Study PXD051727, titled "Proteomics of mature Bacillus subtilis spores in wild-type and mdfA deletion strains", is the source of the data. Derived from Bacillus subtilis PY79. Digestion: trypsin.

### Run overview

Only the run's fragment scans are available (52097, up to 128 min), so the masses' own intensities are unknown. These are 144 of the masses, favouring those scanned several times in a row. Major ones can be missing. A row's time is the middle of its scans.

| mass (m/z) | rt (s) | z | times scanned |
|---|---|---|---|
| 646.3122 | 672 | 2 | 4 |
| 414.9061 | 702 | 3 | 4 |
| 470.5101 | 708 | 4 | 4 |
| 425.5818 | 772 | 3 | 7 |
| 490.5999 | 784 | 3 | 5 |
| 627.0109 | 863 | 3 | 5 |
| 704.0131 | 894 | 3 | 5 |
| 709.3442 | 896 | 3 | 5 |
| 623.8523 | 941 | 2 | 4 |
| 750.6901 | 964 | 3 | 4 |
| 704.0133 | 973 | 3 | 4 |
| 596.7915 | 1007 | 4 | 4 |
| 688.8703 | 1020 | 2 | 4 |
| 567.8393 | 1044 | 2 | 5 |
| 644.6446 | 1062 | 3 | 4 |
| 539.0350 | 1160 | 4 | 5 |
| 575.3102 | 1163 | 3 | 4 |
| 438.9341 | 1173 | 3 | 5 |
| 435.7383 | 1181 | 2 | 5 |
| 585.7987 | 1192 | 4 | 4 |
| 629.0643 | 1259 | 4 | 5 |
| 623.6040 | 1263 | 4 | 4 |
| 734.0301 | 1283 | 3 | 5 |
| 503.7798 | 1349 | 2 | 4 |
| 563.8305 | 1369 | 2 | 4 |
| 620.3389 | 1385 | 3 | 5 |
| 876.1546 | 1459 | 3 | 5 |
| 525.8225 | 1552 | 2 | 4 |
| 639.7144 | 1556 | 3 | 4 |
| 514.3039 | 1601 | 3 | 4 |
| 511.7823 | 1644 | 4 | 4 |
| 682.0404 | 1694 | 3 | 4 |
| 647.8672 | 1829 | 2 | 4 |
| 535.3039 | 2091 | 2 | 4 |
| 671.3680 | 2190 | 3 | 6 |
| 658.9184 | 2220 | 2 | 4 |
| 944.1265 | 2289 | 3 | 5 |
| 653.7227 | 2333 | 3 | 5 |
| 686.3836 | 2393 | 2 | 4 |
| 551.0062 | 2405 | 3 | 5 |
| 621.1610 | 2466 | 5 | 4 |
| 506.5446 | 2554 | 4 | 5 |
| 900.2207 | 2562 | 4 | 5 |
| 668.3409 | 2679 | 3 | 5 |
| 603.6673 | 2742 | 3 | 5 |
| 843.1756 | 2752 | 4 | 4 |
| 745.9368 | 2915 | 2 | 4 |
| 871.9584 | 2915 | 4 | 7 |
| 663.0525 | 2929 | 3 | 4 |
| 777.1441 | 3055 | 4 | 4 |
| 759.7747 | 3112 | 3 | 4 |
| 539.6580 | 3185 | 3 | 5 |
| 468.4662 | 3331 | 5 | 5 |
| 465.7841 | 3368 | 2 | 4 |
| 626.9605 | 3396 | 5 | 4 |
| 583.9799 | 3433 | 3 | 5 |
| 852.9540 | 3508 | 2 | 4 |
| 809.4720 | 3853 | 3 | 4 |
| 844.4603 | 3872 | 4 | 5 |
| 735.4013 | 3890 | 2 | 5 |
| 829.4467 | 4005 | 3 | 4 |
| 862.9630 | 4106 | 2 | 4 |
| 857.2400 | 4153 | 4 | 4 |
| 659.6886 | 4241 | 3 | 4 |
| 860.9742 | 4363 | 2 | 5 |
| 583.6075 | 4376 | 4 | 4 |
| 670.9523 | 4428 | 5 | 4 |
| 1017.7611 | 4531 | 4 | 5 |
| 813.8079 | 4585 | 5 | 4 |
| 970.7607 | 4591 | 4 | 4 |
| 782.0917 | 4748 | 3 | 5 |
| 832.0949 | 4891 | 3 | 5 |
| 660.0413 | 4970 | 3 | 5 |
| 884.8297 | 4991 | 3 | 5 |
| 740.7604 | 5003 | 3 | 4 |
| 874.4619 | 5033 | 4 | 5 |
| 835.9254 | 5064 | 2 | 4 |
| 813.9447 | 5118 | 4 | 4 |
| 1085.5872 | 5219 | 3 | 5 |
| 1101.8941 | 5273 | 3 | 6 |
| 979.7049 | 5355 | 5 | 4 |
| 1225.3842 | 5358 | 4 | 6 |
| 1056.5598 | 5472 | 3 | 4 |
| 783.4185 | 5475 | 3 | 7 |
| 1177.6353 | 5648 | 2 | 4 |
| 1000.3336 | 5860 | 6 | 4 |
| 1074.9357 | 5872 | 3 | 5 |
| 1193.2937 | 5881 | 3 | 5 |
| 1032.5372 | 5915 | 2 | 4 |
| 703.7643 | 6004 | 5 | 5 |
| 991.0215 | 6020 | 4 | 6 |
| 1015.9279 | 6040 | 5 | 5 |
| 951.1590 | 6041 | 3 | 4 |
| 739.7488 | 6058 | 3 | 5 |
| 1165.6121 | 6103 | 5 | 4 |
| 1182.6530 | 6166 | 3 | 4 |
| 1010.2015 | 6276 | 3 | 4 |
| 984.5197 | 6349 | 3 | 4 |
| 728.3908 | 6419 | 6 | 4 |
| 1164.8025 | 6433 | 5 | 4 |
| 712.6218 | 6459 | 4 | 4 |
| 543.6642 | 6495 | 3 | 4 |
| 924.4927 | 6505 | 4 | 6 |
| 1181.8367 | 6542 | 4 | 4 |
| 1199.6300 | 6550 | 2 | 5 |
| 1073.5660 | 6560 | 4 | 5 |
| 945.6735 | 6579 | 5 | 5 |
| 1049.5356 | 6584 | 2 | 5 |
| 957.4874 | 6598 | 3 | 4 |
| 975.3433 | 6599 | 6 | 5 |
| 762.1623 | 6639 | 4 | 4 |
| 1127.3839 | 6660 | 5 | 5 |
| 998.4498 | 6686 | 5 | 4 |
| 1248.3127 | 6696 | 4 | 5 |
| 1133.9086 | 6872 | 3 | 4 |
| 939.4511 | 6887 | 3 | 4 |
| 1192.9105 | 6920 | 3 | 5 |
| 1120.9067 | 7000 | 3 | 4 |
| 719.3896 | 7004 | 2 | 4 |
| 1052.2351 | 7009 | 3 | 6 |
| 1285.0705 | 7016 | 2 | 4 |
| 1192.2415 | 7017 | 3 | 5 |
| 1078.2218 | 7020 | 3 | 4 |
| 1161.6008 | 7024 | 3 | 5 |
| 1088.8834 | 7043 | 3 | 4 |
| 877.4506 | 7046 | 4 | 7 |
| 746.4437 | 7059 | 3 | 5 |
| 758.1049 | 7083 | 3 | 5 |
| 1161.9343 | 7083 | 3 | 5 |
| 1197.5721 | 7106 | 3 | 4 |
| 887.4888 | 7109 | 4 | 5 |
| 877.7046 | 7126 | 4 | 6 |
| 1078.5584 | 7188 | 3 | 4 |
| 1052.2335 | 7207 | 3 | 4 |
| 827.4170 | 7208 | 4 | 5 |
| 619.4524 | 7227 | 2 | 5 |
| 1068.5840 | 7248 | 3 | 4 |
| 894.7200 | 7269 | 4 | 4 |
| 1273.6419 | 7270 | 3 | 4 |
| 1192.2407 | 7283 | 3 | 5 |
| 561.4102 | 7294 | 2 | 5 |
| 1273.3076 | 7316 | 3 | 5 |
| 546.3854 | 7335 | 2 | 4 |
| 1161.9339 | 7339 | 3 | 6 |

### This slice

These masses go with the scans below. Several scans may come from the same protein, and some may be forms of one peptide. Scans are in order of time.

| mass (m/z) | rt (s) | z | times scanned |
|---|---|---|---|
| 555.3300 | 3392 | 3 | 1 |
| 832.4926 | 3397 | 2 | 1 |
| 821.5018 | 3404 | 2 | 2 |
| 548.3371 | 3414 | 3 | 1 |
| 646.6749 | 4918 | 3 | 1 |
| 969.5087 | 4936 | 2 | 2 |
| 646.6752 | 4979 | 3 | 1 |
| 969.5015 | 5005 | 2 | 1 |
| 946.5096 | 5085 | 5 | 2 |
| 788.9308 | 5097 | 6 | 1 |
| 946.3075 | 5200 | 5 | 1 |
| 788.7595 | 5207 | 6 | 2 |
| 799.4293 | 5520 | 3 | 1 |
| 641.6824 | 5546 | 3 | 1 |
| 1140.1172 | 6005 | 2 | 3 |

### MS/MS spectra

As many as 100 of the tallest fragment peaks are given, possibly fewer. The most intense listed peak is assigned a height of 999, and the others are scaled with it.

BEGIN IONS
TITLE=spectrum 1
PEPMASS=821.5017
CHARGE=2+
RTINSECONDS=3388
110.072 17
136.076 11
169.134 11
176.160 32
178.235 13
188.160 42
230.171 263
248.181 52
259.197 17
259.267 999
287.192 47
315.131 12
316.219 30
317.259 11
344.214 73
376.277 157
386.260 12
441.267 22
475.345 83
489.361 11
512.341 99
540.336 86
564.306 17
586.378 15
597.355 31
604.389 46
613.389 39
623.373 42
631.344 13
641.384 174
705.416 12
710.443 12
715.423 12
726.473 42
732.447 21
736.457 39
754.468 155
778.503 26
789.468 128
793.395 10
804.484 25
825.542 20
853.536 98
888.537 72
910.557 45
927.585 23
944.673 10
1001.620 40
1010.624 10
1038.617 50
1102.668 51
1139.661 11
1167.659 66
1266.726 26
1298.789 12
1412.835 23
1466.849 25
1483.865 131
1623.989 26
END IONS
Explained peaks: 230.171 (tag ion); 641.384 (b(5)); 376.277 (y(1)); 754.468 (b(6)); 789.468 (y(5)); 512.341 (a(4)); 853.536 (b(7)); 540.336 (b(4)); 475.345 (y(2)); 344.214 (b(2)); 888.537 (y(6)); 1167.659 (b(10)); 1102.668 (y(8)); 1038.617 (b(9)); 287.192 (b(1)); 604.389 (y(3)); 910.557 (b(8)); 726.473 (a(6)); 623.373 (b(5)-H2O); 1001.620 (y(7)); 736.457 (b(6)-H2O); 613.389 (a(5)); 316.219 (a(2)); 1266.726 (b(11)); 441.267 (b(3)); 732.447 (y(4)); 825.542 (a(7)); 259.197 (a(1)); 586.378 (y(3)-H2O); 315.131 (internal-GQE); 715.423 (y(4)-NH3); 1298.789 (y(10)); 1139.661 (a(10)); 1010.624 (a(9))
Sequence: (+229.16)-GGPVTLVGQEVK(+229.16)
Certainty: 99%
From: Thiol peroxidase (tpx, P80864)

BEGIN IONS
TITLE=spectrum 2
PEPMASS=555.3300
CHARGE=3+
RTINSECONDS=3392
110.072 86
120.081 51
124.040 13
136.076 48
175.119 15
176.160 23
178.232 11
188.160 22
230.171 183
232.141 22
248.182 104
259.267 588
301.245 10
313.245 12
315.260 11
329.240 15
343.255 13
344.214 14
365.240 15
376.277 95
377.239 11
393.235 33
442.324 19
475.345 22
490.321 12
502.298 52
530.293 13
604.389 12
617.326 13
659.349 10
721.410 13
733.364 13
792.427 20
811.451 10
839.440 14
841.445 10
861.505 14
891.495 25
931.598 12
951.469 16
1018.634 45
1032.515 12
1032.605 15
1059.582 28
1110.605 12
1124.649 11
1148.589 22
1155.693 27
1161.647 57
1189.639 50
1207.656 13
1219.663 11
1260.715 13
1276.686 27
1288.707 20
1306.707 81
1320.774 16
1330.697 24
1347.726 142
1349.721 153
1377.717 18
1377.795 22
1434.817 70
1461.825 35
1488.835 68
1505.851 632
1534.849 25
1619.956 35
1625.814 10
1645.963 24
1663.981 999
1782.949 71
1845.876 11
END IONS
Explained peaks: 1663.981 (p); 230.171 (tag ion); 376.277 (y(1)); 1161.647 (a(10)); 1189.639 (b(10)); 475.345 (y(2)); 1377.795 (y(11)); 1288.707 (b(11)); 1320.774 (y(10)); 344.214 (b(2)); 1260.715 (a(11)); 1124.649 (y(8)); 811.451 (y(5))
Sequence: (+229.16)-GGPVTLVGQEVK(+229.16), carrying a sodium ion in place of a proton (+21.982 Da) at an undetermined site
Certainty: 25%
From: Thiol peroxidase (tpx, P80864), if the peptide is right

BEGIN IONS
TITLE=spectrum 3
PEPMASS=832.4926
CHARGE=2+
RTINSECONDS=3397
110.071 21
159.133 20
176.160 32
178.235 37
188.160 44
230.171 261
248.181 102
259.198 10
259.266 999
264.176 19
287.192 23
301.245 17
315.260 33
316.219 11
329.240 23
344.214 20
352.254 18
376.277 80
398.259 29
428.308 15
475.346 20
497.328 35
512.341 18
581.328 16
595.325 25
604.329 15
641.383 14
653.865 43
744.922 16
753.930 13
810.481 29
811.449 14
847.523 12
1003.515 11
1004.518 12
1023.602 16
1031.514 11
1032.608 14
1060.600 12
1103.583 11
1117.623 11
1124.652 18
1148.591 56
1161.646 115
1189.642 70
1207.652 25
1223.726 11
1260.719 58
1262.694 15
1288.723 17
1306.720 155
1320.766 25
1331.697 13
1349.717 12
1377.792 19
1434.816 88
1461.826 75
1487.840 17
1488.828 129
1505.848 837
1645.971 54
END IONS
Explained peaks: 230.171 (tag ion); 1161.646 (a(10)); 376.277 (y(1)); 1189.642 (b(10)); 1320.766 (y(10)); 287.192 (b(1)); 344.214 (b(2)); 475.346 (y(2)); 1377.792 (y(11)); 1124.652 (y(8)); 1023.602 (y(7)); 641.383 (b(5)); 811.449 (y(5)); 316.219 (a(2)); 1223.726 (y(9)); 259.198 (a(1))
Sequence: (+229.16)-GGPVTLVGQEVK(+229.16) and a sodium ion in place of a proton (+21.982 Da), position not fixed by the fragments
Certainty: 40%
From: Thiol peroxidase (tpx, P80864), if the peptide is right

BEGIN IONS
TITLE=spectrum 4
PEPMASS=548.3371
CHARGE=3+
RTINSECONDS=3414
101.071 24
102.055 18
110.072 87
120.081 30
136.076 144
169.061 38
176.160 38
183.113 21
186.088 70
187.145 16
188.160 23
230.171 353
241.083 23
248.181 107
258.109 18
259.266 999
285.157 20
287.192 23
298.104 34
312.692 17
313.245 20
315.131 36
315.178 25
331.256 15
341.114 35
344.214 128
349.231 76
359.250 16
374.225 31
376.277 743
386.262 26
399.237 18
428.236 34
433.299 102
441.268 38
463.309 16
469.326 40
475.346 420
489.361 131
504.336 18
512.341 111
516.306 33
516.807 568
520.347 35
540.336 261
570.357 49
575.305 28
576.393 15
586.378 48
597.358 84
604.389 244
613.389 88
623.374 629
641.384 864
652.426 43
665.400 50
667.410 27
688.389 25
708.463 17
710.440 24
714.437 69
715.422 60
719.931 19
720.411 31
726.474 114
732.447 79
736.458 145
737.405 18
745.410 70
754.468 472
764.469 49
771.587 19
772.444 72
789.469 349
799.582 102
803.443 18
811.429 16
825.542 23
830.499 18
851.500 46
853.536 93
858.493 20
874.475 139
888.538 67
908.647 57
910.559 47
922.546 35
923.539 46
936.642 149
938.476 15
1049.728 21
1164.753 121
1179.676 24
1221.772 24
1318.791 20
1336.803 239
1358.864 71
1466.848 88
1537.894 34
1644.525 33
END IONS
Explained peaks: 641.384 (b(5)); 376.277 (y(1)); 623.374 (b(5)-H2O); 754.468 (b(6)); 475.346 (y(2)); 230.171 (tag ion); 789.469 (y(5)); 540.336 (b(4)); 604.389 (y(3)); 736.458 (b(6)-H2O); 344.214 (b(2)); 726.474 (a(6)); 512.341 (a(4)); 853.536 (b(7)); 613.389 (a(5)); 732.447 (y(4)); 772.444 (y(5)-NH3); 186.088 (internal-GQ); 714.437 (y(4)-H2O); 888.538 (y(6)); 715.422 (y(4)-NH3); 586.378 (y(3)-H2O); 910.559 (b(8)); 441.268 (b(3)); 315.131 (internal-GQE); 101.071 (Imm-Q); 287.192 (b(1)); 825.542 (a(7)); 285.157 (internal-VGQ); 258.109 (internal-QE); 102.055 (Imm-E); 359.250 (y(1)-NH3)
Sequence: (+229.16)-GGPVTLVGQEVK(+229.16) as its M+1 isotope
Certainty: 99%
From: Thiol peroxidase (tpx, P80864)

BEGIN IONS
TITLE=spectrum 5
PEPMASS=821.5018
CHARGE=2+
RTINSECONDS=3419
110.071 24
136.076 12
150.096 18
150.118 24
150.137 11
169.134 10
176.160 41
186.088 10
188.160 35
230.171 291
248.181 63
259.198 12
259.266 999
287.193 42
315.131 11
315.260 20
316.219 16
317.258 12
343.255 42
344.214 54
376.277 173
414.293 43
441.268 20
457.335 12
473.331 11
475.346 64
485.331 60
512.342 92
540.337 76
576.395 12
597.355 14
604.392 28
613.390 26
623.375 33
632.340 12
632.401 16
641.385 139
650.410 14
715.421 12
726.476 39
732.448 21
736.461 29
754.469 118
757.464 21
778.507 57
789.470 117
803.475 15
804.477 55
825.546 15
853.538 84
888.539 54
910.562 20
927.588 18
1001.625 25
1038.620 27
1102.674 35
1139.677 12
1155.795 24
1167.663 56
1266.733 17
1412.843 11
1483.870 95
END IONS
The same precursor as scan 1. The peaks in common include that scan's y(1), y(2), y(3), y(4), y(5), y(6), y(7) and y(8).
Explained peaks: 230.171 (tag ion); 376.277 (y(1)); 641.385 (b(5)); 754.469 (b(6)); 789.470 (y(5)); 512.342 (a(4)); 853.538 (b(7)); 540.337 (b(4)); 475.346 (y(2)); 1167.663 (b(10)); 344.214 (b(2)); 888.539 (y(6)); 287.193 (b(1)); 726.476 (a(6)); 1102.674 (y(8)); 623.375 (b(5)-H2O); 736.461 (b(6)-H2O); 604.392 (y(3)); 1038.620 (b(9)); 613.390 (a(5)); 1001.625 (y(7)); 732.448 (y(4)); 441.268 (b(3)); 910.562 (b(8)); 1266.733 (b(11)); 316.219 (a(2)); 825.546 (a(7)); 715.421 (y(4)-NH3); 457.335 (y(2)-H2O); 259.198 (a(1)); 315.131 (internal-GQE)
Sequence: (+229.16)-GGPVTLVGQEVK(+229.16)
Certainty: 99%
From: Thiol peroxidase (tpx, P80864)

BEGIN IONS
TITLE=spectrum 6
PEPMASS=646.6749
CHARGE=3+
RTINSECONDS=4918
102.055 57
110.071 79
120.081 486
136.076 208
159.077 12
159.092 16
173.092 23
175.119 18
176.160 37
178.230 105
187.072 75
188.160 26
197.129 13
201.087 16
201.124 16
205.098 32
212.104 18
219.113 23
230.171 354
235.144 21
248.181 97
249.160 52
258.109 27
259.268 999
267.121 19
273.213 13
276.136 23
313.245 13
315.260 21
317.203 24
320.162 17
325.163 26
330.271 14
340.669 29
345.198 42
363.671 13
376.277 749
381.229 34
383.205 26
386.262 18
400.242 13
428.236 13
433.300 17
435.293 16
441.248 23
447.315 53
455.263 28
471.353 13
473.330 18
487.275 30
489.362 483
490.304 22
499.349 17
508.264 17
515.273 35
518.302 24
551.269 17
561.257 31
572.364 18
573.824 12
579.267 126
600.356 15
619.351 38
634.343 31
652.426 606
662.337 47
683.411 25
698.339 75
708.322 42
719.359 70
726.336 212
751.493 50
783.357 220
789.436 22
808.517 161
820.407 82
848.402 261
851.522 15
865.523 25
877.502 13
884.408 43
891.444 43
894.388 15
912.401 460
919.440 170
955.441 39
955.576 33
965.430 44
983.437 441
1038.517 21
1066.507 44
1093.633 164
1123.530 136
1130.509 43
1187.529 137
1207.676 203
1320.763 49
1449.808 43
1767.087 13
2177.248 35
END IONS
Explained peaks: 376.277 (y(1)); 652.426 (y(3)); 120.081 (Imm-F); 489.362 (y(2)); 912.401 (b(6)); 983.437 (b(7)); 230.171 (tag ion); 848.402 (b(6)-CH4SO); 783.357 (b(5)); 726.336 (b(4)); 136.076 (Imm-Y); 919.440 (b(7)-CH4SO); 808.517 (y(5)); 1187.529 (b(9)); 1123.530 (b(9)-CH4SO); 579.267 (b(3)); 187.072 (internal-GE); 698.339 (a(4)); 719.359 (b(5)-CH4SO); 102.055 (Imm-E); 751.493 (y(4)); 662.337 (b(4)-CH4SO); 1066.507 (b(8)-CH4SO); 965.430 (b(7)-H2O); 1130.509 (b(8)); 884.408 (a(6)); 708.322 (b(4)-H2O); 345.198 (b(1)); 955.441 (a(7)); 205.098 (internal-FG); 561.257 (b(3)-H2O); 258.109 (internal-GEA); 317.203 (a(1)); 219.113 (internal-AF); 173.092 (internal-EA-CO); 276.136 (internal-AFG); 551.269 (a(3)); 320.162 (internal-GVY); 201.087 (internal-EA); 894.388 (b(6)-H2O); 471.353 (y(2)-H2O); 428.236 (b(2)-CH4SO); 159.077 (internal-GE-CO)
Sequence: (+229.16)-DM(+15.99)SFGEAFGVYIK(+229.16)
Certainty: 99%
From: Thiol peroxidase (tpx, P80864)

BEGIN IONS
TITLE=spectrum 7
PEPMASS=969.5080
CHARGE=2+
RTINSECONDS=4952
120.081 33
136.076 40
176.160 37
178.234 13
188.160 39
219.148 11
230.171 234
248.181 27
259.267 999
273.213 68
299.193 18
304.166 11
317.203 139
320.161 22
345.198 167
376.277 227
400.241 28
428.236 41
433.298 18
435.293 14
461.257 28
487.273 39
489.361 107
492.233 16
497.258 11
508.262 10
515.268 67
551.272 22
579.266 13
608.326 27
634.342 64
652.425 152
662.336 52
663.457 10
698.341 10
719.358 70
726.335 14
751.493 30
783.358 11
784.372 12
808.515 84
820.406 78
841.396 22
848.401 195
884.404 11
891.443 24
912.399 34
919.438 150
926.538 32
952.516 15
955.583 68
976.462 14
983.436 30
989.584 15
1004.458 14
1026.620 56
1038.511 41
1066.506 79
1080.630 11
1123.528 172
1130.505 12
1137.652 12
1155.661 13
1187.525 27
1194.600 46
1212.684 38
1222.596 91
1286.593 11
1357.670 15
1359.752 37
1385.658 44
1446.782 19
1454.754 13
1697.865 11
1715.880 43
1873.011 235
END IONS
The same neutral mass as scan 6, in a different charge state. Shared peaks include that scan's b(7), b(8), b(9), y(1), y(2), y(3), y(4) and y(5).
Explained peaks: 230.171 (tag ion); 376.277 (y(1)); 848.401 (b(6)-CH4SO); 1123.528 (b(9)-CH4SO); 345.198 (b(1)); 652.425 (y(3)); 919.438 (b(7)-CH4SO); 317.203 (a(1)); 489.361 (y(2)); 1222.596 (b(10)-CH4SO); 808.515 (y(5)); 1066.506 (b(8)-CH4SO); 719.358 (b(5)-CH4SO); 955.583 (y(6)); 515.268 (b(3)-CH4SO); 1026.620 (y(7)); 662.336 (b(4)-CH4SO); 1385.658 (b(11)-CH4SO); 428.236 (b(2)-CH4SO); 136.076 (Imm-Y); 1212.684 (y(9)); 1359.752 (y(10)); 912.399 (b(6)); 120.081 (Imm-F); 751.493 (y(4)); 983.436 (b(7)); 1187.525 (b(9)); 551.272 (a(3)); 320.161 (internal-GVY); 1446.782 (y(11)); 492.233 (b(2)); 726.335 (b(4)); 579.266 (b(3)); 1155.661 (y(8)); 1137.652 (y(8)-H2O); 1130.505 (b(8)); 304.166 (internal-FGV); 1286.593 (b(10)); 884.404 (a(6)); 783.358 (b(5)); 698.341 (a(4))
Sequence: (+229.16)-DM(+15.99)SFGEAFGVYIK(+229.16)
Certainty: 99%
From: Thiol peroxidase (tpx, P80864)

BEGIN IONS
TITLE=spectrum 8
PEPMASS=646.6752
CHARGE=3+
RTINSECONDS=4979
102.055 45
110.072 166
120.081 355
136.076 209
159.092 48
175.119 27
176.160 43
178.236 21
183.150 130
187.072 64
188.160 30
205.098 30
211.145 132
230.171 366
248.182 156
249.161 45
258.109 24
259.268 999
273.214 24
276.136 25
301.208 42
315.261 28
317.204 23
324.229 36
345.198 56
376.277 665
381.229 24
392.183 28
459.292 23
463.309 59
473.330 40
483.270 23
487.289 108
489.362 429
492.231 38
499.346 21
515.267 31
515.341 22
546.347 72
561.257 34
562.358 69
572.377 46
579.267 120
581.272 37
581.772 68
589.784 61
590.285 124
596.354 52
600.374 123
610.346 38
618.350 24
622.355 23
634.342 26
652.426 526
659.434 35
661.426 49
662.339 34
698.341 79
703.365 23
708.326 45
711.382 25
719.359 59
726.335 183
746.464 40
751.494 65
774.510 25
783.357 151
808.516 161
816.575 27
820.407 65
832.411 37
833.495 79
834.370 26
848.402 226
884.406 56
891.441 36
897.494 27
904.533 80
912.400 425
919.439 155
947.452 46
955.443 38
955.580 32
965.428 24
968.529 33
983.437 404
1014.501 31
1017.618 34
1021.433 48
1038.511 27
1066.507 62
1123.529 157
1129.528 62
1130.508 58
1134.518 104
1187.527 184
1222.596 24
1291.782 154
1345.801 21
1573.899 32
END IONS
The same precursor as scan 6. Shared peaks include scan 6's b(7), b(8), b(9), y(1), y(2), y(3), y(4) and y(5).
Explained peaks: 376.277 (y(1)); 652.426 (y(3)); 489.362 (y(2)); 912.400 (b(6)); 983.437 (b(7)); 230.171 (tag ion); 120.081 (Imm-F); 848.402 (b(6)-CH4SO); 136.076 (Imm-Y); 1187.527 (b(9)); 726.335 (b(4)); 808.516 (y(5)); 1123.529 (b(9)-CH4SO); 919.439 (b(7)-CH4SO); 783.357 (b(5)); 579.267 (b(3)); 698.341 (a(4)); 751.494 (y(4)); 187.072 (internal-GE); 1066.507 (b(8)-CH4SO); 719.359 (b(5)-CH4SO); 1130.508 (b(8)); 884.406 (a(6)); 345.198 (b(1)); 102.055 (Imm-E); 708.326 (b(4)-H2O); 492.231 (b(2)); 955.443 (a(7)); 561.257 (b(3)-H2O); 662.339 (b(4)-CH4SO); 955.580 (y(6)); 515.267 (b(3)-CH4SO); 205.098 (internal-FG); 276.136 (internal-AFG); 1222.596 (b(10)-CH4SO); 258.109 (internal-GEA); 965.428 (b(7)-H2O); 317.204 (a(1))
Sequence: (+229.16)-DM(+15.99)SFGEAFGVYIK(+229.16)
Certainty: 99%
From: Thiol peroxidase (tpx, P80864)

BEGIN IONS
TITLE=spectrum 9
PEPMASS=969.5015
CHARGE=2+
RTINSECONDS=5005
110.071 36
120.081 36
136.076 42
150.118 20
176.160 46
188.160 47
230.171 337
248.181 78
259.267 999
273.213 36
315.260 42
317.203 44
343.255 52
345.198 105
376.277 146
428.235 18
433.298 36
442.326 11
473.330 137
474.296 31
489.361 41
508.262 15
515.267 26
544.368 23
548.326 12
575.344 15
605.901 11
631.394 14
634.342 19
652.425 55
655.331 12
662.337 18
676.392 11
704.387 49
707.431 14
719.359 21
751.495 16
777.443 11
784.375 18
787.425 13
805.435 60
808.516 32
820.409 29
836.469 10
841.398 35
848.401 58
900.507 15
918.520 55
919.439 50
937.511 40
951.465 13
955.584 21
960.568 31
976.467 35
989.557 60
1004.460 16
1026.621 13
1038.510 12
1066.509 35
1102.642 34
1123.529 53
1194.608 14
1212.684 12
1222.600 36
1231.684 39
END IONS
The same precursor as scan 7. Recurring here: that scan's y(1), y(2), y(3), y(4), y(5), y(6), y(7) and y(9).
Explained peaks: 230.171 (tag ion); 376.277 (y(1)); 345.198 (b(1)); 848.401 (b(6)-CH4SO); 652.425 (y(3)); 1123.529 (b(9)-CH4SO); 919.439 (b(7)-CH4SO); 317.203 (a(1)); 136.076 (Imm-Y); 489.361 (y(2)); 937.511 (p-CH4SO^2+); 1222.600 (b(10)-CH4SO); 120.081 (Imm-F); 1066.509 (b(8)-CH4SO); 808.516 (y(5)); 515.267 (b(3)-CH4SO); 955.584 (y(6)); 719.359 (b(5)-CH4SO); 662.337 (b(4)-CH4SO); 428.235 (b(2)-CH4SO); 751.495 (y(4)); 1026.621 (y(7)); 1212.684 (y(9))
Sequence: (+229.16)-DM(+15.99)SFGEAFGVYIK(+229.16)
Certainty: 90%
From: Thiol peroxidase (tpx, P80864)
Further peaks fit a co-eluting peptide: (+229.16)-LMTETLALEYAPK(+229.16)/2 at m/z 969.55, with 473.330 (y(2)); 474.296 (b(2)); 544.368 (y(3)); 575.344 (b(3)); 704.387 (b(4)); 707.431 (y(4)); 805.435 (b(5)); 836.469 (y(5)); 918.520 (b(6)); 989.557 (b(7)); 1102.642 (b(8)); 1231.684 (b(9))

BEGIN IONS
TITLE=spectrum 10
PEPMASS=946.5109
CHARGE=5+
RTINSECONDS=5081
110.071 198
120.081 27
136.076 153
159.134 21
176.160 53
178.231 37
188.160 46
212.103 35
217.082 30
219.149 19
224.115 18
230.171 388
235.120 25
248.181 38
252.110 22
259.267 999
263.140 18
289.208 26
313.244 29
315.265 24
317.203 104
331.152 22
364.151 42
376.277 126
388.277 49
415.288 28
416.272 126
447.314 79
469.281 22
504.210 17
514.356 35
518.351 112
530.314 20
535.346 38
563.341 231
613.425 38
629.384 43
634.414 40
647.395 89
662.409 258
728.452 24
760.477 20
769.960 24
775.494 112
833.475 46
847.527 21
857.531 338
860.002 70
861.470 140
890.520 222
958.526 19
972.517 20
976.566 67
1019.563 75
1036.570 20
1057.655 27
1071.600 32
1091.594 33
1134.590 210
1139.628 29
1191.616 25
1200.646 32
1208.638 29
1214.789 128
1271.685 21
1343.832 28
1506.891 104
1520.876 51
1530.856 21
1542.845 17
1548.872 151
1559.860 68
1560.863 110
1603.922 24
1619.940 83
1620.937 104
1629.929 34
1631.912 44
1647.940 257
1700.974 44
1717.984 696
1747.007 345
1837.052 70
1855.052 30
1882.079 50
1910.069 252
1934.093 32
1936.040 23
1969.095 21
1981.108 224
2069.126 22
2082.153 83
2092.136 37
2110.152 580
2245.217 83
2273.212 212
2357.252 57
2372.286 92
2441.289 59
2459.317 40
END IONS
Explained peaks: 1717.984 (y(11)); 2110.152 (b(15)); 230.171 (tag ion); 1747.007 (b(12)); 857.531 (y(6)); 662.409 (b(4)); 1647.940 (b(11)); 1910.069 (b(13)); 563.341 (b(3)); 1981.108 (b(14)); 890.520 (b(6)); 2273.212 (b(16)); 1134.590 (b(8)); 110.071 (Imm-H); 136.076 (Imm-Y); 1548.872 (b(10)); 861.470 (internal-PNYEK(+229.16)); 1214.789 (y(7)); 376.277 (y(1)); 416.272 (b(2)); 775.494 (b(5)); 518.351 (y(3)); 1620.937 (y(10)); 317.203 (b(1)); 1506.891 (y(9)); 2372.286 (b(17)); 647.395 (y(4)); 1619.940 (a(11)); 2082.153 (a(15)); 2245.217 (a(16)); 447.314 (y(2)); 1019.563 (b(7)); 1837.052 (y(12)-H2O); 2441.289 (b(18)-H2O); 2357.252 (y(17)); 1520.876 (a(10)); 1882.079 (a(13)); 388.277 (a(2)); 1700.974 (y(11)-NH3); 629.384 (y(4)-H2O); 364.151 (internal-YAE); 634.414 (a(4)); 2459.317 (b(18)); 613.425 (internal-GK(+229.16)VV); 535.346 (a(3)); 2092.136 (b(15)-H2O); 514.356 (internal-GK(+229.16)V); 212.103 (internal-PN); 1629.929 (b(11)-H2O); 1855.052 (y(12)); 217.082 (internal-SE); 415.288 (internal-GK(+229.16)); 1343.832 (y(8)); 120.081 (Imm-F); 289.208 (a(1)); 235.120 (internal-HP); 1191.616 (b(9)); 1603.922 (y(10)-NH3); 252.110 (internal-NH); 1969.095 (y(13)); 1530.856 (b(10)-H2O); 530.314 (internal-N(+0.98)GK(+229.16)); 760.477 (y(5)); 958.526 (internal-PNYEK(+229.16)P); 263.140 (internal-VY); 224.115 (internal-NH-CO); 504.210 (internal-PNYE)
Sequence: (+229.16)-SVFVLDEN(+0.98)GK(+229.16)VVYAEYVSEATNHPNYEK(+229.16)PIEAAK(+229.16)
Certainty: 99%
From: Thiol peroxidase (tpx, P80864)

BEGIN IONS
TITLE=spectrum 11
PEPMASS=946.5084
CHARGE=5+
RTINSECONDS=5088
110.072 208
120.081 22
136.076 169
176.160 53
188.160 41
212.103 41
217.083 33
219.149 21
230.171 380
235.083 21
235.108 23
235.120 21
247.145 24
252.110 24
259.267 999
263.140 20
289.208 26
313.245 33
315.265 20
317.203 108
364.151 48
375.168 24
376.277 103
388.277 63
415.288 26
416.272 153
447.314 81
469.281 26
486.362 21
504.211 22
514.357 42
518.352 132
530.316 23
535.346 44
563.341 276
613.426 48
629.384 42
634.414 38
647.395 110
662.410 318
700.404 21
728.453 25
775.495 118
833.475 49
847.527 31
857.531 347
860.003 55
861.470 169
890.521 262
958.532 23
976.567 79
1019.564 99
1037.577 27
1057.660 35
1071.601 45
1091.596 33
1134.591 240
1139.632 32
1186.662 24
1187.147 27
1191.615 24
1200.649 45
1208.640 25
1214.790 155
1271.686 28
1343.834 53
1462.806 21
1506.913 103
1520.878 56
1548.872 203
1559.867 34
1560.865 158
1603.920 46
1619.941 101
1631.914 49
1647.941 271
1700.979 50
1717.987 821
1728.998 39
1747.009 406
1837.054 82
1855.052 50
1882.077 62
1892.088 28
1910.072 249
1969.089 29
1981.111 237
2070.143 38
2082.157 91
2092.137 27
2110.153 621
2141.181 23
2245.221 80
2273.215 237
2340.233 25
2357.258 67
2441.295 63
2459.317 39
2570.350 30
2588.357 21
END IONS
Same precursor as scan 10 and at about the same time. Recurring here: that scan's y(4), y(6), y(7), y(8), y(11), y(12), y(13) and y(17).
Explained peaks: 1717.987 (y(11)); 2110.153 (b(15)); 1747.009 (b(12)); 230.171 (tag ion); 857.531 (y(6)); 662.410 (b(4)); 563.341 (b(3)); 1647.941 (b(11)); 890.521 (b(6)); 1910.072 (b(13)); 1134.591 (b(8)); 2273.215 (b(16)); 1981.111 (b(14)); 110.072 (Imm-H); 1548.872 (b(10)); 861.470 (internal-PNYEK(+229.16)); 136.076 (Imm-Y); 1214.790 (y(7)); 416.272 (b(2)); 518.352 (y(3)); 775.495 (b(5)); 647.395 (y(4)); 317.203 (b(1)); 376.277 (y(1)); 1619.941 (a(11)); 1019.564 (b(7)); 2082.157 (a(15)); 1837.054 (y(12)-H2O); 447.314 (y(2)); 2245.221 (a(16)); 2357.258 (y(17)); 2441.295 (b(18)-H2O); 388.277 (a(2)); 1882.077 (a(13)); 1520.878 (a(10)); 1343.834 (y(8)); 1700.979 (y(11)-NH3); 1855.052 (y(12)); 613.426 (internal-GK(+229.16)VV); 364.151 (internal-YAE); 1603.920 (y(10)-NH3); 535.346 (a(3)); 514.357 (internal-GK(+229.16)V); 629.384 (y(4)-H2O); 212.103 (internal-PN); 1728.998 (b(12)-H2O); 2459.317 (b(18)); 634.414 (a(4)); 2070.143 (y(14)); 217.083 (internal-SE); 2570.350 (b(19)-H2O); 1969.089 (y(13)); 2092.137 (b(15)-H2O); 289.208 (a(1)); 415.288 (internal-GK(+229.16)); 2340.233 (y(17)-NH3); 252.110 (internal-NH); 375.168 (internal-PNY); 1191.615 (b(9)); 247.145 (internal-VF); 530.316 (internal-N(+0.98)GK(+229.16)); 235.108 (internal-YA); 2141.181 (y(15)); 504.211 (internal-PNYE); 120.081 (Imm-F); 219.149 (internal-VF-CO); 2588.357 (b(19)); 235.120 (internal-HP); 263.140 (internal-VY)
Sequence: (+229.16)-SVFVLDEN(+0.98)GK(+229.16)VVYAEYVSEATNHPNYEK(+229.16)PIEAAK(+229.16)
Certainty: 99%
From: Thiol peroxidase (tpx, P80864)

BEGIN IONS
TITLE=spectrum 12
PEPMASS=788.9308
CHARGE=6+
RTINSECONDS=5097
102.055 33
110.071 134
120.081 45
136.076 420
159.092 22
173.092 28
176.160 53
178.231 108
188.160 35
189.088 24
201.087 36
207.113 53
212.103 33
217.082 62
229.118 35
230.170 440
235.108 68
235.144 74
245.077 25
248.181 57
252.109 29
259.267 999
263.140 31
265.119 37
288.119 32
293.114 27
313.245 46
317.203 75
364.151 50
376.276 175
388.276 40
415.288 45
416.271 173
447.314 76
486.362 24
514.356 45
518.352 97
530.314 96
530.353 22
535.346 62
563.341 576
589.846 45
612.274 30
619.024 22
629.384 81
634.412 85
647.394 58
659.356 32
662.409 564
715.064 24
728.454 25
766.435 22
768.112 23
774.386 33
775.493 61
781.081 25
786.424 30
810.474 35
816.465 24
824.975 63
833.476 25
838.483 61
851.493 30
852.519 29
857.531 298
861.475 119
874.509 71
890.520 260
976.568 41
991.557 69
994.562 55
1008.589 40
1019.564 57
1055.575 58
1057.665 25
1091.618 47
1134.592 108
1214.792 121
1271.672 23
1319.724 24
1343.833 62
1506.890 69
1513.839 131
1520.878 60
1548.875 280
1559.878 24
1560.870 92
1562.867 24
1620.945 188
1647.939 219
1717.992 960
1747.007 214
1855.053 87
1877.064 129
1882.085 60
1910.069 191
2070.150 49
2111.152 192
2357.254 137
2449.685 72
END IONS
The same neutral mass as scan 10, in a different charge state and at about the same time. The peaks in common include that scan's y(6), y(7), y(8), y(9), y(10), y(11), y(12) and y(17).
Explained peaks: 1717.992 (y(11)); 563.341 (b(3)); 662.409 (b(4)); 230.170 (tag ion); 136.076 (Imm-Y); 857.531 (y(6)); 1548.875 (b(10)); 890.520 (b(6)); 1647.939 (b(11)); 1747.007 (b(12)); 1910.069 (b(13)); 1620.945 (y(10)); 376.276 (y(1)); 416.271 (b(2)); 2357.254 (y(17)); 110.071 (Imm-H); 1214.792 (y(7)); 1134.592 (b(8)); 518.352 (y(3)); 530.314 (internal-N(+0.98)GK(+229.16)); 1855.053 (y(12)); 634.412 (a(4)); 629.384 (y(4)-H2O); 447.314 (y(2)); 317.203 (b(1)); 235.144 (internal-VY-CO); 1506.890 (y(9)); 235.108 (internal-YA); 535.346 (a(3)); 1343.833 (y(8)); 217.082 (internal-SE); 775.493 (b(5)); 1882.085 (a(13)); 1520.878 (a(10)); 1055.575 (b(15)^2+); 647.394 (y(4)); 1019.564 (b(7)); 207.113 (internal-YA-CO); 364.151 (internal-YAE); 2070.150 (y(14)); 514.356 (internal-GK(+229.16)V); 415.288 (internal-GK(+229.16)); 120.081 (Imm-F); 388.276 (a(2)); 265.119 (internal-EY-CO); 201.087 (internal-AE); 229.118 (internal-LD); 102.055 (Imm-E); 212.103 (internal-PN); 659.356 (internal-EN(+0.98)GK(+229.16)); 288.119 (internal-SEA); 263.140 (internal-VY); 786.424 (y(17)^3+); 252.109 (internal-NH); 173.092 (internal-AT); 293.114 (internal-EY); 245.077 (internal-DE); 189.088 (internal-SE-CO); 619.024 (y(12)^3+)
Sequence: (+229.16)-SVFVLDEN(+0.98)GK(+229.16)VVYAEYVSEATNHPNYEK(+229.16)PIEAAK(+229.16)
Certainty: 99%
From: Thiol peroxidase (tpx, P80864)

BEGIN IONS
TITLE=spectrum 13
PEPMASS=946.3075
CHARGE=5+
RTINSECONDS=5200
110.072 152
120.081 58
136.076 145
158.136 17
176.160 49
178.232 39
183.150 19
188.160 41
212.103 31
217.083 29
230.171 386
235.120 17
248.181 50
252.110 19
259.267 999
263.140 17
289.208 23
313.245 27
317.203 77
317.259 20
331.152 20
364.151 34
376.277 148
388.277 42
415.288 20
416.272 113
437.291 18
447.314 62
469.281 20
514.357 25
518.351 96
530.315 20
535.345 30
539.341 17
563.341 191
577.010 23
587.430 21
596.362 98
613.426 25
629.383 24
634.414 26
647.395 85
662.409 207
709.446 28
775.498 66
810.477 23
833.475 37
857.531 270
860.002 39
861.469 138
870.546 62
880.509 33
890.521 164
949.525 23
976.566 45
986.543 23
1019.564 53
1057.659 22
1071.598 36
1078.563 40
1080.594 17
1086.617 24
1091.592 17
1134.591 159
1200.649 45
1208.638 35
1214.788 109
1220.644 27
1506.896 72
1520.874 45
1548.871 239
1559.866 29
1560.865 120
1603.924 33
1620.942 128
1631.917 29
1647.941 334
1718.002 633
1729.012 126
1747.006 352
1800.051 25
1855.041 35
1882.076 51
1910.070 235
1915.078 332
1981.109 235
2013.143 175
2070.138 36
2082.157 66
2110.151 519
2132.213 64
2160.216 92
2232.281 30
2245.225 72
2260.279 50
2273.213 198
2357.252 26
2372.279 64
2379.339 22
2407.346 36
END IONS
Compared with scan 11, the neutral mass is about 1.00 Da lighter. Shared peaks include scan 11's y(3), y(4), y(6), y(7), y(11), y(12), y(14) and y(17).
Explained peaks: 1718.002 (y(11)); 230.171 (tag ion); 857.531 (y(6)); 662.409 (b(4)); 563.341 (b(3)); 890.521 (b(6)); 110.072 (Imm-H); 376.277 (y(1)); 136.076 (Imm-Y); 861.469 (internal-PNYEK(+229.16)); 1620.942 (y(10)); 1729.012 (b(12)-NH3); 416.272 (b(2)); 1214.788 (y(7)); 518.351 (y(3)); 647.395 (y(4)); 317.203 (b(1)); 1506.896 (y(9)); 775.498 (b(5)); 447.314 (y(2)); 120.081 (Imm-F); 1019.564 (b(7)); 388.277 (a(2)); 2070.138 (y(14)); 1855.041 (y(12)); 364.151 (internal-YAE); 1603.924 (y(10)-NH3); 535.345 (a(3)); 634.414 (a(4)); 2357.252 (y(17)); 613.426 (internal-GK(+229.16)VV); 514.357 (internal-GK(+229.16)V); 629.383 (y(4)-H2O); 289.208 (a(1))
Sequence: (+229.16)-SVFVLDENGK(+229.16)VVYAEYVSEATNHPNYEK(+229.16)PIEAAK(+229.16)
Certainty: 90%
From: Thiol peroxidase (tpx, P80864)

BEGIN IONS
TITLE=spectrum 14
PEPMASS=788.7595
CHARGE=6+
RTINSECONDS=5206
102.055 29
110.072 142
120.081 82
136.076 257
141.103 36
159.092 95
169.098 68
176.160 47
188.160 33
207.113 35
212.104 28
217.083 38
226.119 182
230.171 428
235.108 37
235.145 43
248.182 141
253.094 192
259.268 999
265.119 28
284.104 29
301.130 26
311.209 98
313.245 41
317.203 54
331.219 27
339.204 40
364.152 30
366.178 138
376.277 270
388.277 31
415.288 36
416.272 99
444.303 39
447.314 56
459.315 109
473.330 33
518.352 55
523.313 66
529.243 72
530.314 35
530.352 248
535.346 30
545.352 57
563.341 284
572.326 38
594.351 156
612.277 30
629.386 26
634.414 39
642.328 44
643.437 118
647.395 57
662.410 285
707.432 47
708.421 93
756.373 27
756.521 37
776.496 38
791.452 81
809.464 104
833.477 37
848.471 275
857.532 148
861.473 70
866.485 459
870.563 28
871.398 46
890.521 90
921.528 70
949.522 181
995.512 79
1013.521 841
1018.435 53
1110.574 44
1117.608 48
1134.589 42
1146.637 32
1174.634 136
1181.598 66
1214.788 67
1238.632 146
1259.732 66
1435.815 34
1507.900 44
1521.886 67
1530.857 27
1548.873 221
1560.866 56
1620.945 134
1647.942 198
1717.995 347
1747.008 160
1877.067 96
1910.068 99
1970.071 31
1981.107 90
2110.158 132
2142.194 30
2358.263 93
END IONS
Same neutral mass as scan 13, at another charge and at about the same time. Recurring here: scan 13's y(1), y(2), y(3), y(4), y(6), y(7), y(10) and y(11).
Explained peaks: 230.171 (tag ion); 1717.995 (y(11)); 662.410 (b(4)); 563.341 (b(3)); 376.277 (y(1)); 136.076 (Imm-Y); 857.532 (y(6)); 110.072 (Imm-H); 1620.945 (y(10)); 416.272 (b(2)); 890.521 (b(6)); 120.081 (Imm-F); 861.473 (internal-PNYEK(+229.16)); 1214.788 (y(7)); 647.395 (y(4)); 447.314 (y(2)); 518.352 (y(3)); 317.203 (b(1)); 634.414 (a(4)); 388.277 (a(2)); 364.152 (internal-YAE); 535.346 (a(3)); 102.055 (Imm-E); 1530.857 (b(10)-NH3); 629.386 (y(4)-H2O)
Sequence: (+229.16)-SVFVLDENGK(+229.16)VVYAEYVSEATNHPNYEK(+229.16)PIEAAK(+229.16)
Certainty: 90%
From: Thiol peroxidase (tpx, P80864)

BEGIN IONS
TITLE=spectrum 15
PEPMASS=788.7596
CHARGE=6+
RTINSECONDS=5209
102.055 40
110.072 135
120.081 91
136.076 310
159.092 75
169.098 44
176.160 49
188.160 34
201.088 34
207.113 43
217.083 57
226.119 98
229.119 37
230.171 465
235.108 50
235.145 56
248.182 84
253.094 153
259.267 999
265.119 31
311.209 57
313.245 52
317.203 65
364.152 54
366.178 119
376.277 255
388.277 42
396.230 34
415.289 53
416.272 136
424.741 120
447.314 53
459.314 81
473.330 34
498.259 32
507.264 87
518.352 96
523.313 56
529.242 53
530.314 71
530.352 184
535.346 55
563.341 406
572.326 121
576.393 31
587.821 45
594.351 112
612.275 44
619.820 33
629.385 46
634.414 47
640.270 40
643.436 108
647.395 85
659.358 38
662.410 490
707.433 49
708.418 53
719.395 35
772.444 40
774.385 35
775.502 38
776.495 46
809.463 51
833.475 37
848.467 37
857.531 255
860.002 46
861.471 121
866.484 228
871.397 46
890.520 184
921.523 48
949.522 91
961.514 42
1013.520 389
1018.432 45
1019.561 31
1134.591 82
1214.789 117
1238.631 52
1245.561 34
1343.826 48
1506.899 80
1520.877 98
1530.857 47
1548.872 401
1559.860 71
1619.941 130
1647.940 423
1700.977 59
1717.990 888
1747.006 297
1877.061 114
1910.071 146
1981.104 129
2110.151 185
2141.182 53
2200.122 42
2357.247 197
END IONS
The same precursor as scan 14 and at about the same time. The peaks in common include that scan's b(6), y(1), y(2), y(3), y(4), y(6), y(7) and y(11).
Explained peaks: 1717.990 (y(11)); 662.410 (b(4)); 230.171 (tag ion); 563.341 (b(3)); 136.076 (Imm-Y); 857.531 (y(6)); 376.277 (y(1)); 2357.247 (y(17)); 890.520 (b(6)); 416.272 (b(2)); 110.072 (Imm-H); 861.471 (internal-PNYEK(+229.16)); 1214.789 (y(7)); 518.352 (y(3)); 120.081 (Imm-F); 647.395 (y(4)); 1506.899 (y(9)); 317.203 (b(1)); 1700.977 (y(11)-NH3); 535.346 (a(3)); 364.152 (internal-YAE); 447.314 (y(2)); 2141.182 (y(15)); 1343.826 (y(8)); 1530.857 (b(10)-NH3); 634.414 (a(4)); 629.385 (y(4)-H2O); 388.277 (a(2)); 102.055 (Imm-E); 1019.561 (b(7))
Sequence: (+229.16)-SVFVLDENGK(+229.16)VVYAEYVSEATNHPNYEK(+229.16)PIEAAK(+229.16)
Certainty: 99%
From: Thiol peroxidase (tpx, P80864)

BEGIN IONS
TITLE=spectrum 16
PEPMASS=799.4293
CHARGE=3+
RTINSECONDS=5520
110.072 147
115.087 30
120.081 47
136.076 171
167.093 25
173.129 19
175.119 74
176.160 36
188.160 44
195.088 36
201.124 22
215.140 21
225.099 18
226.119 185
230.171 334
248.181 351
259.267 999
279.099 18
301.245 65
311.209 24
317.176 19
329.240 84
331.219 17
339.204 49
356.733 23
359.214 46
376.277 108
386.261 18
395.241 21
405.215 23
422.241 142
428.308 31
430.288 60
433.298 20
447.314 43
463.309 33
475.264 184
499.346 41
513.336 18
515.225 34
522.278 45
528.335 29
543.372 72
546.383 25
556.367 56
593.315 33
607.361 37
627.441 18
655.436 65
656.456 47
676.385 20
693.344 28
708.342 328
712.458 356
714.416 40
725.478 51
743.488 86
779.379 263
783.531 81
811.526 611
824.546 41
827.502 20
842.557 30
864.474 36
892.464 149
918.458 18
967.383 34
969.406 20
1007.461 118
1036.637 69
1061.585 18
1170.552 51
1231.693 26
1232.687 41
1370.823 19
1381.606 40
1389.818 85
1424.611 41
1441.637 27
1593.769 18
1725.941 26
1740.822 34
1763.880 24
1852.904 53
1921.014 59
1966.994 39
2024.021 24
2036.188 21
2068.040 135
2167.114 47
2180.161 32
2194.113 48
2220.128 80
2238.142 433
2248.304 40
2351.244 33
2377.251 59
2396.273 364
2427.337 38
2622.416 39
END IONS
Explained peaks: 2396.273 (p); 230.171 (tag ion); 475.264 (y(4)); 2068.040 (y(19)); 1007.461 (y(9)); 743.488 (b(5)); 1389.818 (b(11)); 329.240 (b(1)); 175.119 (y(1)); 543.372 (b(3)); 301.245 (a(1)); 430.288 (b(2)); 725.478 (b(5)-H2O); 656.456 (b(4)); 1424.611 (y(13)-NH3); 824.546 (b(6)-H2O); 1966.994 (y(18)); 1740.822 (y(16)); 842.557 (b(6)); 1441.637 (y(13)); 918.458 (y(17)-H2O^2+)
Sequence: (+229.16)-VTIISVIPSIDTGVC(+57.02)DAQTR + a sodium ion in place of a proton (+21.982 Da) (site open)
Certainty: 90%
From: Thiol peroxidase (tpx, P80864)

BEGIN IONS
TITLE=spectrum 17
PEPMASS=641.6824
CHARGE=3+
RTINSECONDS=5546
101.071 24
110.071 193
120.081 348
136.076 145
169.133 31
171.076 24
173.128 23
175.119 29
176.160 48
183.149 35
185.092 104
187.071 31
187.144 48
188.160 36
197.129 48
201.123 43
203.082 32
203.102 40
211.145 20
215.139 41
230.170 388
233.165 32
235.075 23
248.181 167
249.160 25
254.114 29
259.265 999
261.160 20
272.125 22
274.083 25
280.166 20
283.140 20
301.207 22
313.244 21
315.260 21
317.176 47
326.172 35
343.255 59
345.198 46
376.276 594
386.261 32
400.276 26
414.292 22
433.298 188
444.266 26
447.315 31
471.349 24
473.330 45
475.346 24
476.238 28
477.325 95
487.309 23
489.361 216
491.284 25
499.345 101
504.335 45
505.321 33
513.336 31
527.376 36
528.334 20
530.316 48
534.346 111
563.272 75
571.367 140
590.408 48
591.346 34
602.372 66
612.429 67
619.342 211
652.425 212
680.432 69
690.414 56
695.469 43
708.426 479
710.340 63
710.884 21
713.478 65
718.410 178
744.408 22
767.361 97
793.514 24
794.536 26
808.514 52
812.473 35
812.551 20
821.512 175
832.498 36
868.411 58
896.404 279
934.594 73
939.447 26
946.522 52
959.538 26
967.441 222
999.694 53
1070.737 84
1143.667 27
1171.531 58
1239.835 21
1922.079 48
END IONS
Explained peaks: 376.276 (y(1)); 230.170 (tag ion); 120.081 (Imm-F); 896.404 (b(6)); 967.441 (b(7)); 489.361 (y(2)); 652.425 (y(3)); 136.076 (Imm-Y); 767.361 (b(5)); 563.272 (b(3)); 710.340 (b(4)); 868.411 (a(6)); 1171.531 (b(9)); 808.514 (y(5)); 345.198 (b(1)); 476.238 (b(2)); 939.447 (a(7)); 471.349 (y(2)-H2O)
Sequence: (+229.16)-DMSFGEAFGVYIK(+229.16) as its M+1 isotope
Certainty: 90%
From: Thiol peroxidase (tpx, P80864)

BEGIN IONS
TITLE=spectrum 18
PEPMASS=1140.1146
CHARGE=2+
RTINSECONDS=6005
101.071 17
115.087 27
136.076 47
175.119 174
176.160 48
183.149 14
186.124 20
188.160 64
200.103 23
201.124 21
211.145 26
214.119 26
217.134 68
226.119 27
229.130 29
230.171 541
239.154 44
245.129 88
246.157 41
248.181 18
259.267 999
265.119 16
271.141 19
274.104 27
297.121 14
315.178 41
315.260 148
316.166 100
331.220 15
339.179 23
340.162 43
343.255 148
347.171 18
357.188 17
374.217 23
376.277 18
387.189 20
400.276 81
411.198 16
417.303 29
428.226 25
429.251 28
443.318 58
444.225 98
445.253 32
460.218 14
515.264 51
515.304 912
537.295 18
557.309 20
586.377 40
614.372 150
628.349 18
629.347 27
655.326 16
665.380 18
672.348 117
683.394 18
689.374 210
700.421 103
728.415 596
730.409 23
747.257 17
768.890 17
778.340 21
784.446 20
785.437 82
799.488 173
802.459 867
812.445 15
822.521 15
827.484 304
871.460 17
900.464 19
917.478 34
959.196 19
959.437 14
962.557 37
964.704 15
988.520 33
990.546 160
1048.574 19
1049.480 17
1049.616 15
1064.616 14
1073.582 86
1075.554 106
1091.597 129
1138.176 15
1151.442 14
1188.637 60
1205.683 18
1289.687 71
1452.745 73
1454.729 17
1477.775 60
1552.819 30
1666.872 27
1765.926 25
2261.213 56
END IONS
Explained peaks: 515.304 (b(3)); 802.459 (y(7)); 728.415 (b(5)); 230.171 (tag ion); 827.484 (b(6)); 689.374 (y(6)); 175.119 (y(1)); 799.488 (a(6)); 990.546 (b(7)); 614.372 (b(4)); 315.260 (a(1)); 343.255 (b(1)); 1091.597 (b(8)); 672.348 (y(6)-NH3); 1075.554 (y(10)); 700.421 (a(5)); 316.166 (internal-PFA); 444.225 (internal-PFAQ); 245.129 (internal-PF); 1073.582 (b(8)-H2O); 785.437 (y(7)-NH3); 400.276 (b(2)); 1452.745 (y(13)); 1289.687 (y(12)); 217.134 (internal-PF-CO); 1477.775 (b(12)); 1188.637 (y(11)); 515.264 (internal-PFAQA); 136.076 (Imm-Y); 246.157 (y(2)); 586.377 (a(4)); 962.557 (a(7)); 917.478 (y(8)); 988.520 (y(9)); 445.253 (y(4)); 229.130 (y(2)-NH3); 429.251 (internal-LPFA); 274.104 (internal-SAD); 214.119 (internal-VN); 211.145 (internal-LP); 428.226 (y(4)-NH3); 200.103 (internal-AQ); 374.217 (y(3)); 201.124 (internal-IS); 387.189 (internal-ISAD); 186.124 (internal-VN-CO); 900.464 (y(8)-NH3); 271.141 (internal-AQA); 347.171 (internal-FAQ); 101.071 (Imm-Q); 357.188 (y(3)-NH3); 265.119 (internal-YT); 183.149 (internal-LP-CO)
Sequence: (+229.16)-LGDVNVYTISADLPFAQAR
Certainty: 99%
From: Thiol peroxidase (tpx, P80864)

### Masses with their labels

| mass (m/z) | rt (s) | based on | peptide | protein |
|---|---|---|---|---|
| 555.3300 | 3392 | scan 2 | (+229.16)-GGPVTLVGQEVK(+229.16) with a sodium ion in place of a proton (+21.982 Da) (unlocalised) (only a guess) | tpx, if the peptide is right |
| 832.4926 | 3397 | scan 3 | (+229.16)-GGPVTLVGQEVK(+229.16) + a sodium ion in place of a proton (+21.982 Da) (site open) (only a guess) | tpx, if the peptide is right |
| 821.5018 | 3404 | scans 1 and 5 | (+229.16)-GGPVTLVGQEVK(+229.16) | tpx |
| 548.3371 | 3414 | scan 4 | (+229.16)-GGPVTLVGQEVK(+229.16) as its M+1 isotope | tpx |
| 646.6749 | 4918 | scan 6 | (+229.16)-DM(+15.99)SFGEAFGVYIK(+229.16) | tpx |
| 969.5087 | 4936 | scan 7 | (+229.16)-DM(+15.99)SFGEAFGVYIK(+229.16) | tpx |
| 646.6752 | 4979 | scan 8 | (+229.16)-DM(+15.99)SFGEAFGVYIK(+229.16) | tpx |
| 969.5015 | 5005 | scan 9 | (+229.16)-DM(+15.99)SFGEAFGVYIK(+229.16) | tpx |
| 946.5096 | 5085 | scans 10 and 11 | (+229.16)-SVFVLDEN(+0.98)GK(+229.16)VVYAEYVSEATNHPNYEK(+229.16)PIEAAK(+229.16) | tpx |
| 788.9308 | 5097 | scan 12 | (+229.16)-SVFVLDEN(+0.98)GK(+229.16)VVYAEYVSEATNHPNYEK(+229.16)PIEAAK(+229.16) | tpx |
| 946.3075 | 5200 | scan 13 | (+229.16)-SVFVLDENGK(+229.16)VVYAEYVSEATNHPNYEK(+229.16)PIEAAK(+229.16) | tpx |
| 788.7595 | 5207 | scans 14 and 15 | (+229.16)-SVFVLDENGK(+229.16)VVYAEYVSEATNHPNYEK(+229.16)PIEAAK(+229.16) | tpx |
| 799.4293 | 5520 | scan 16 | (+229.16)-VTIISVIPSIDTGVC(+57.02)DAQTR + a sodium ion in place of a proton (+21.982 Da) (site open) | tpx |
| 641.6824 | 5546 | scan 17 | (+229.16)-DMSFGEAFGVYIK(+229.16) as its M+1 isotope | tpx |
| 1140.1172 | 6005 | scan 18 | (+229.16)-LGDVNVYTISADLPFAQAR | tpx |

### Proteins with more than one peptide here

- Scans 1, 4, 5, 6, 7, 8, 9, 10, 11, 12, 13, 14, 15, 16, 17 and 18: 5 peptides of Thiol peroxidase (tpx, P80864). These scans cover residues 8-19, 46-65, 74-92, 110-122 and 130-163 of its 167 residues. Scans 2 and 3 may belong here too.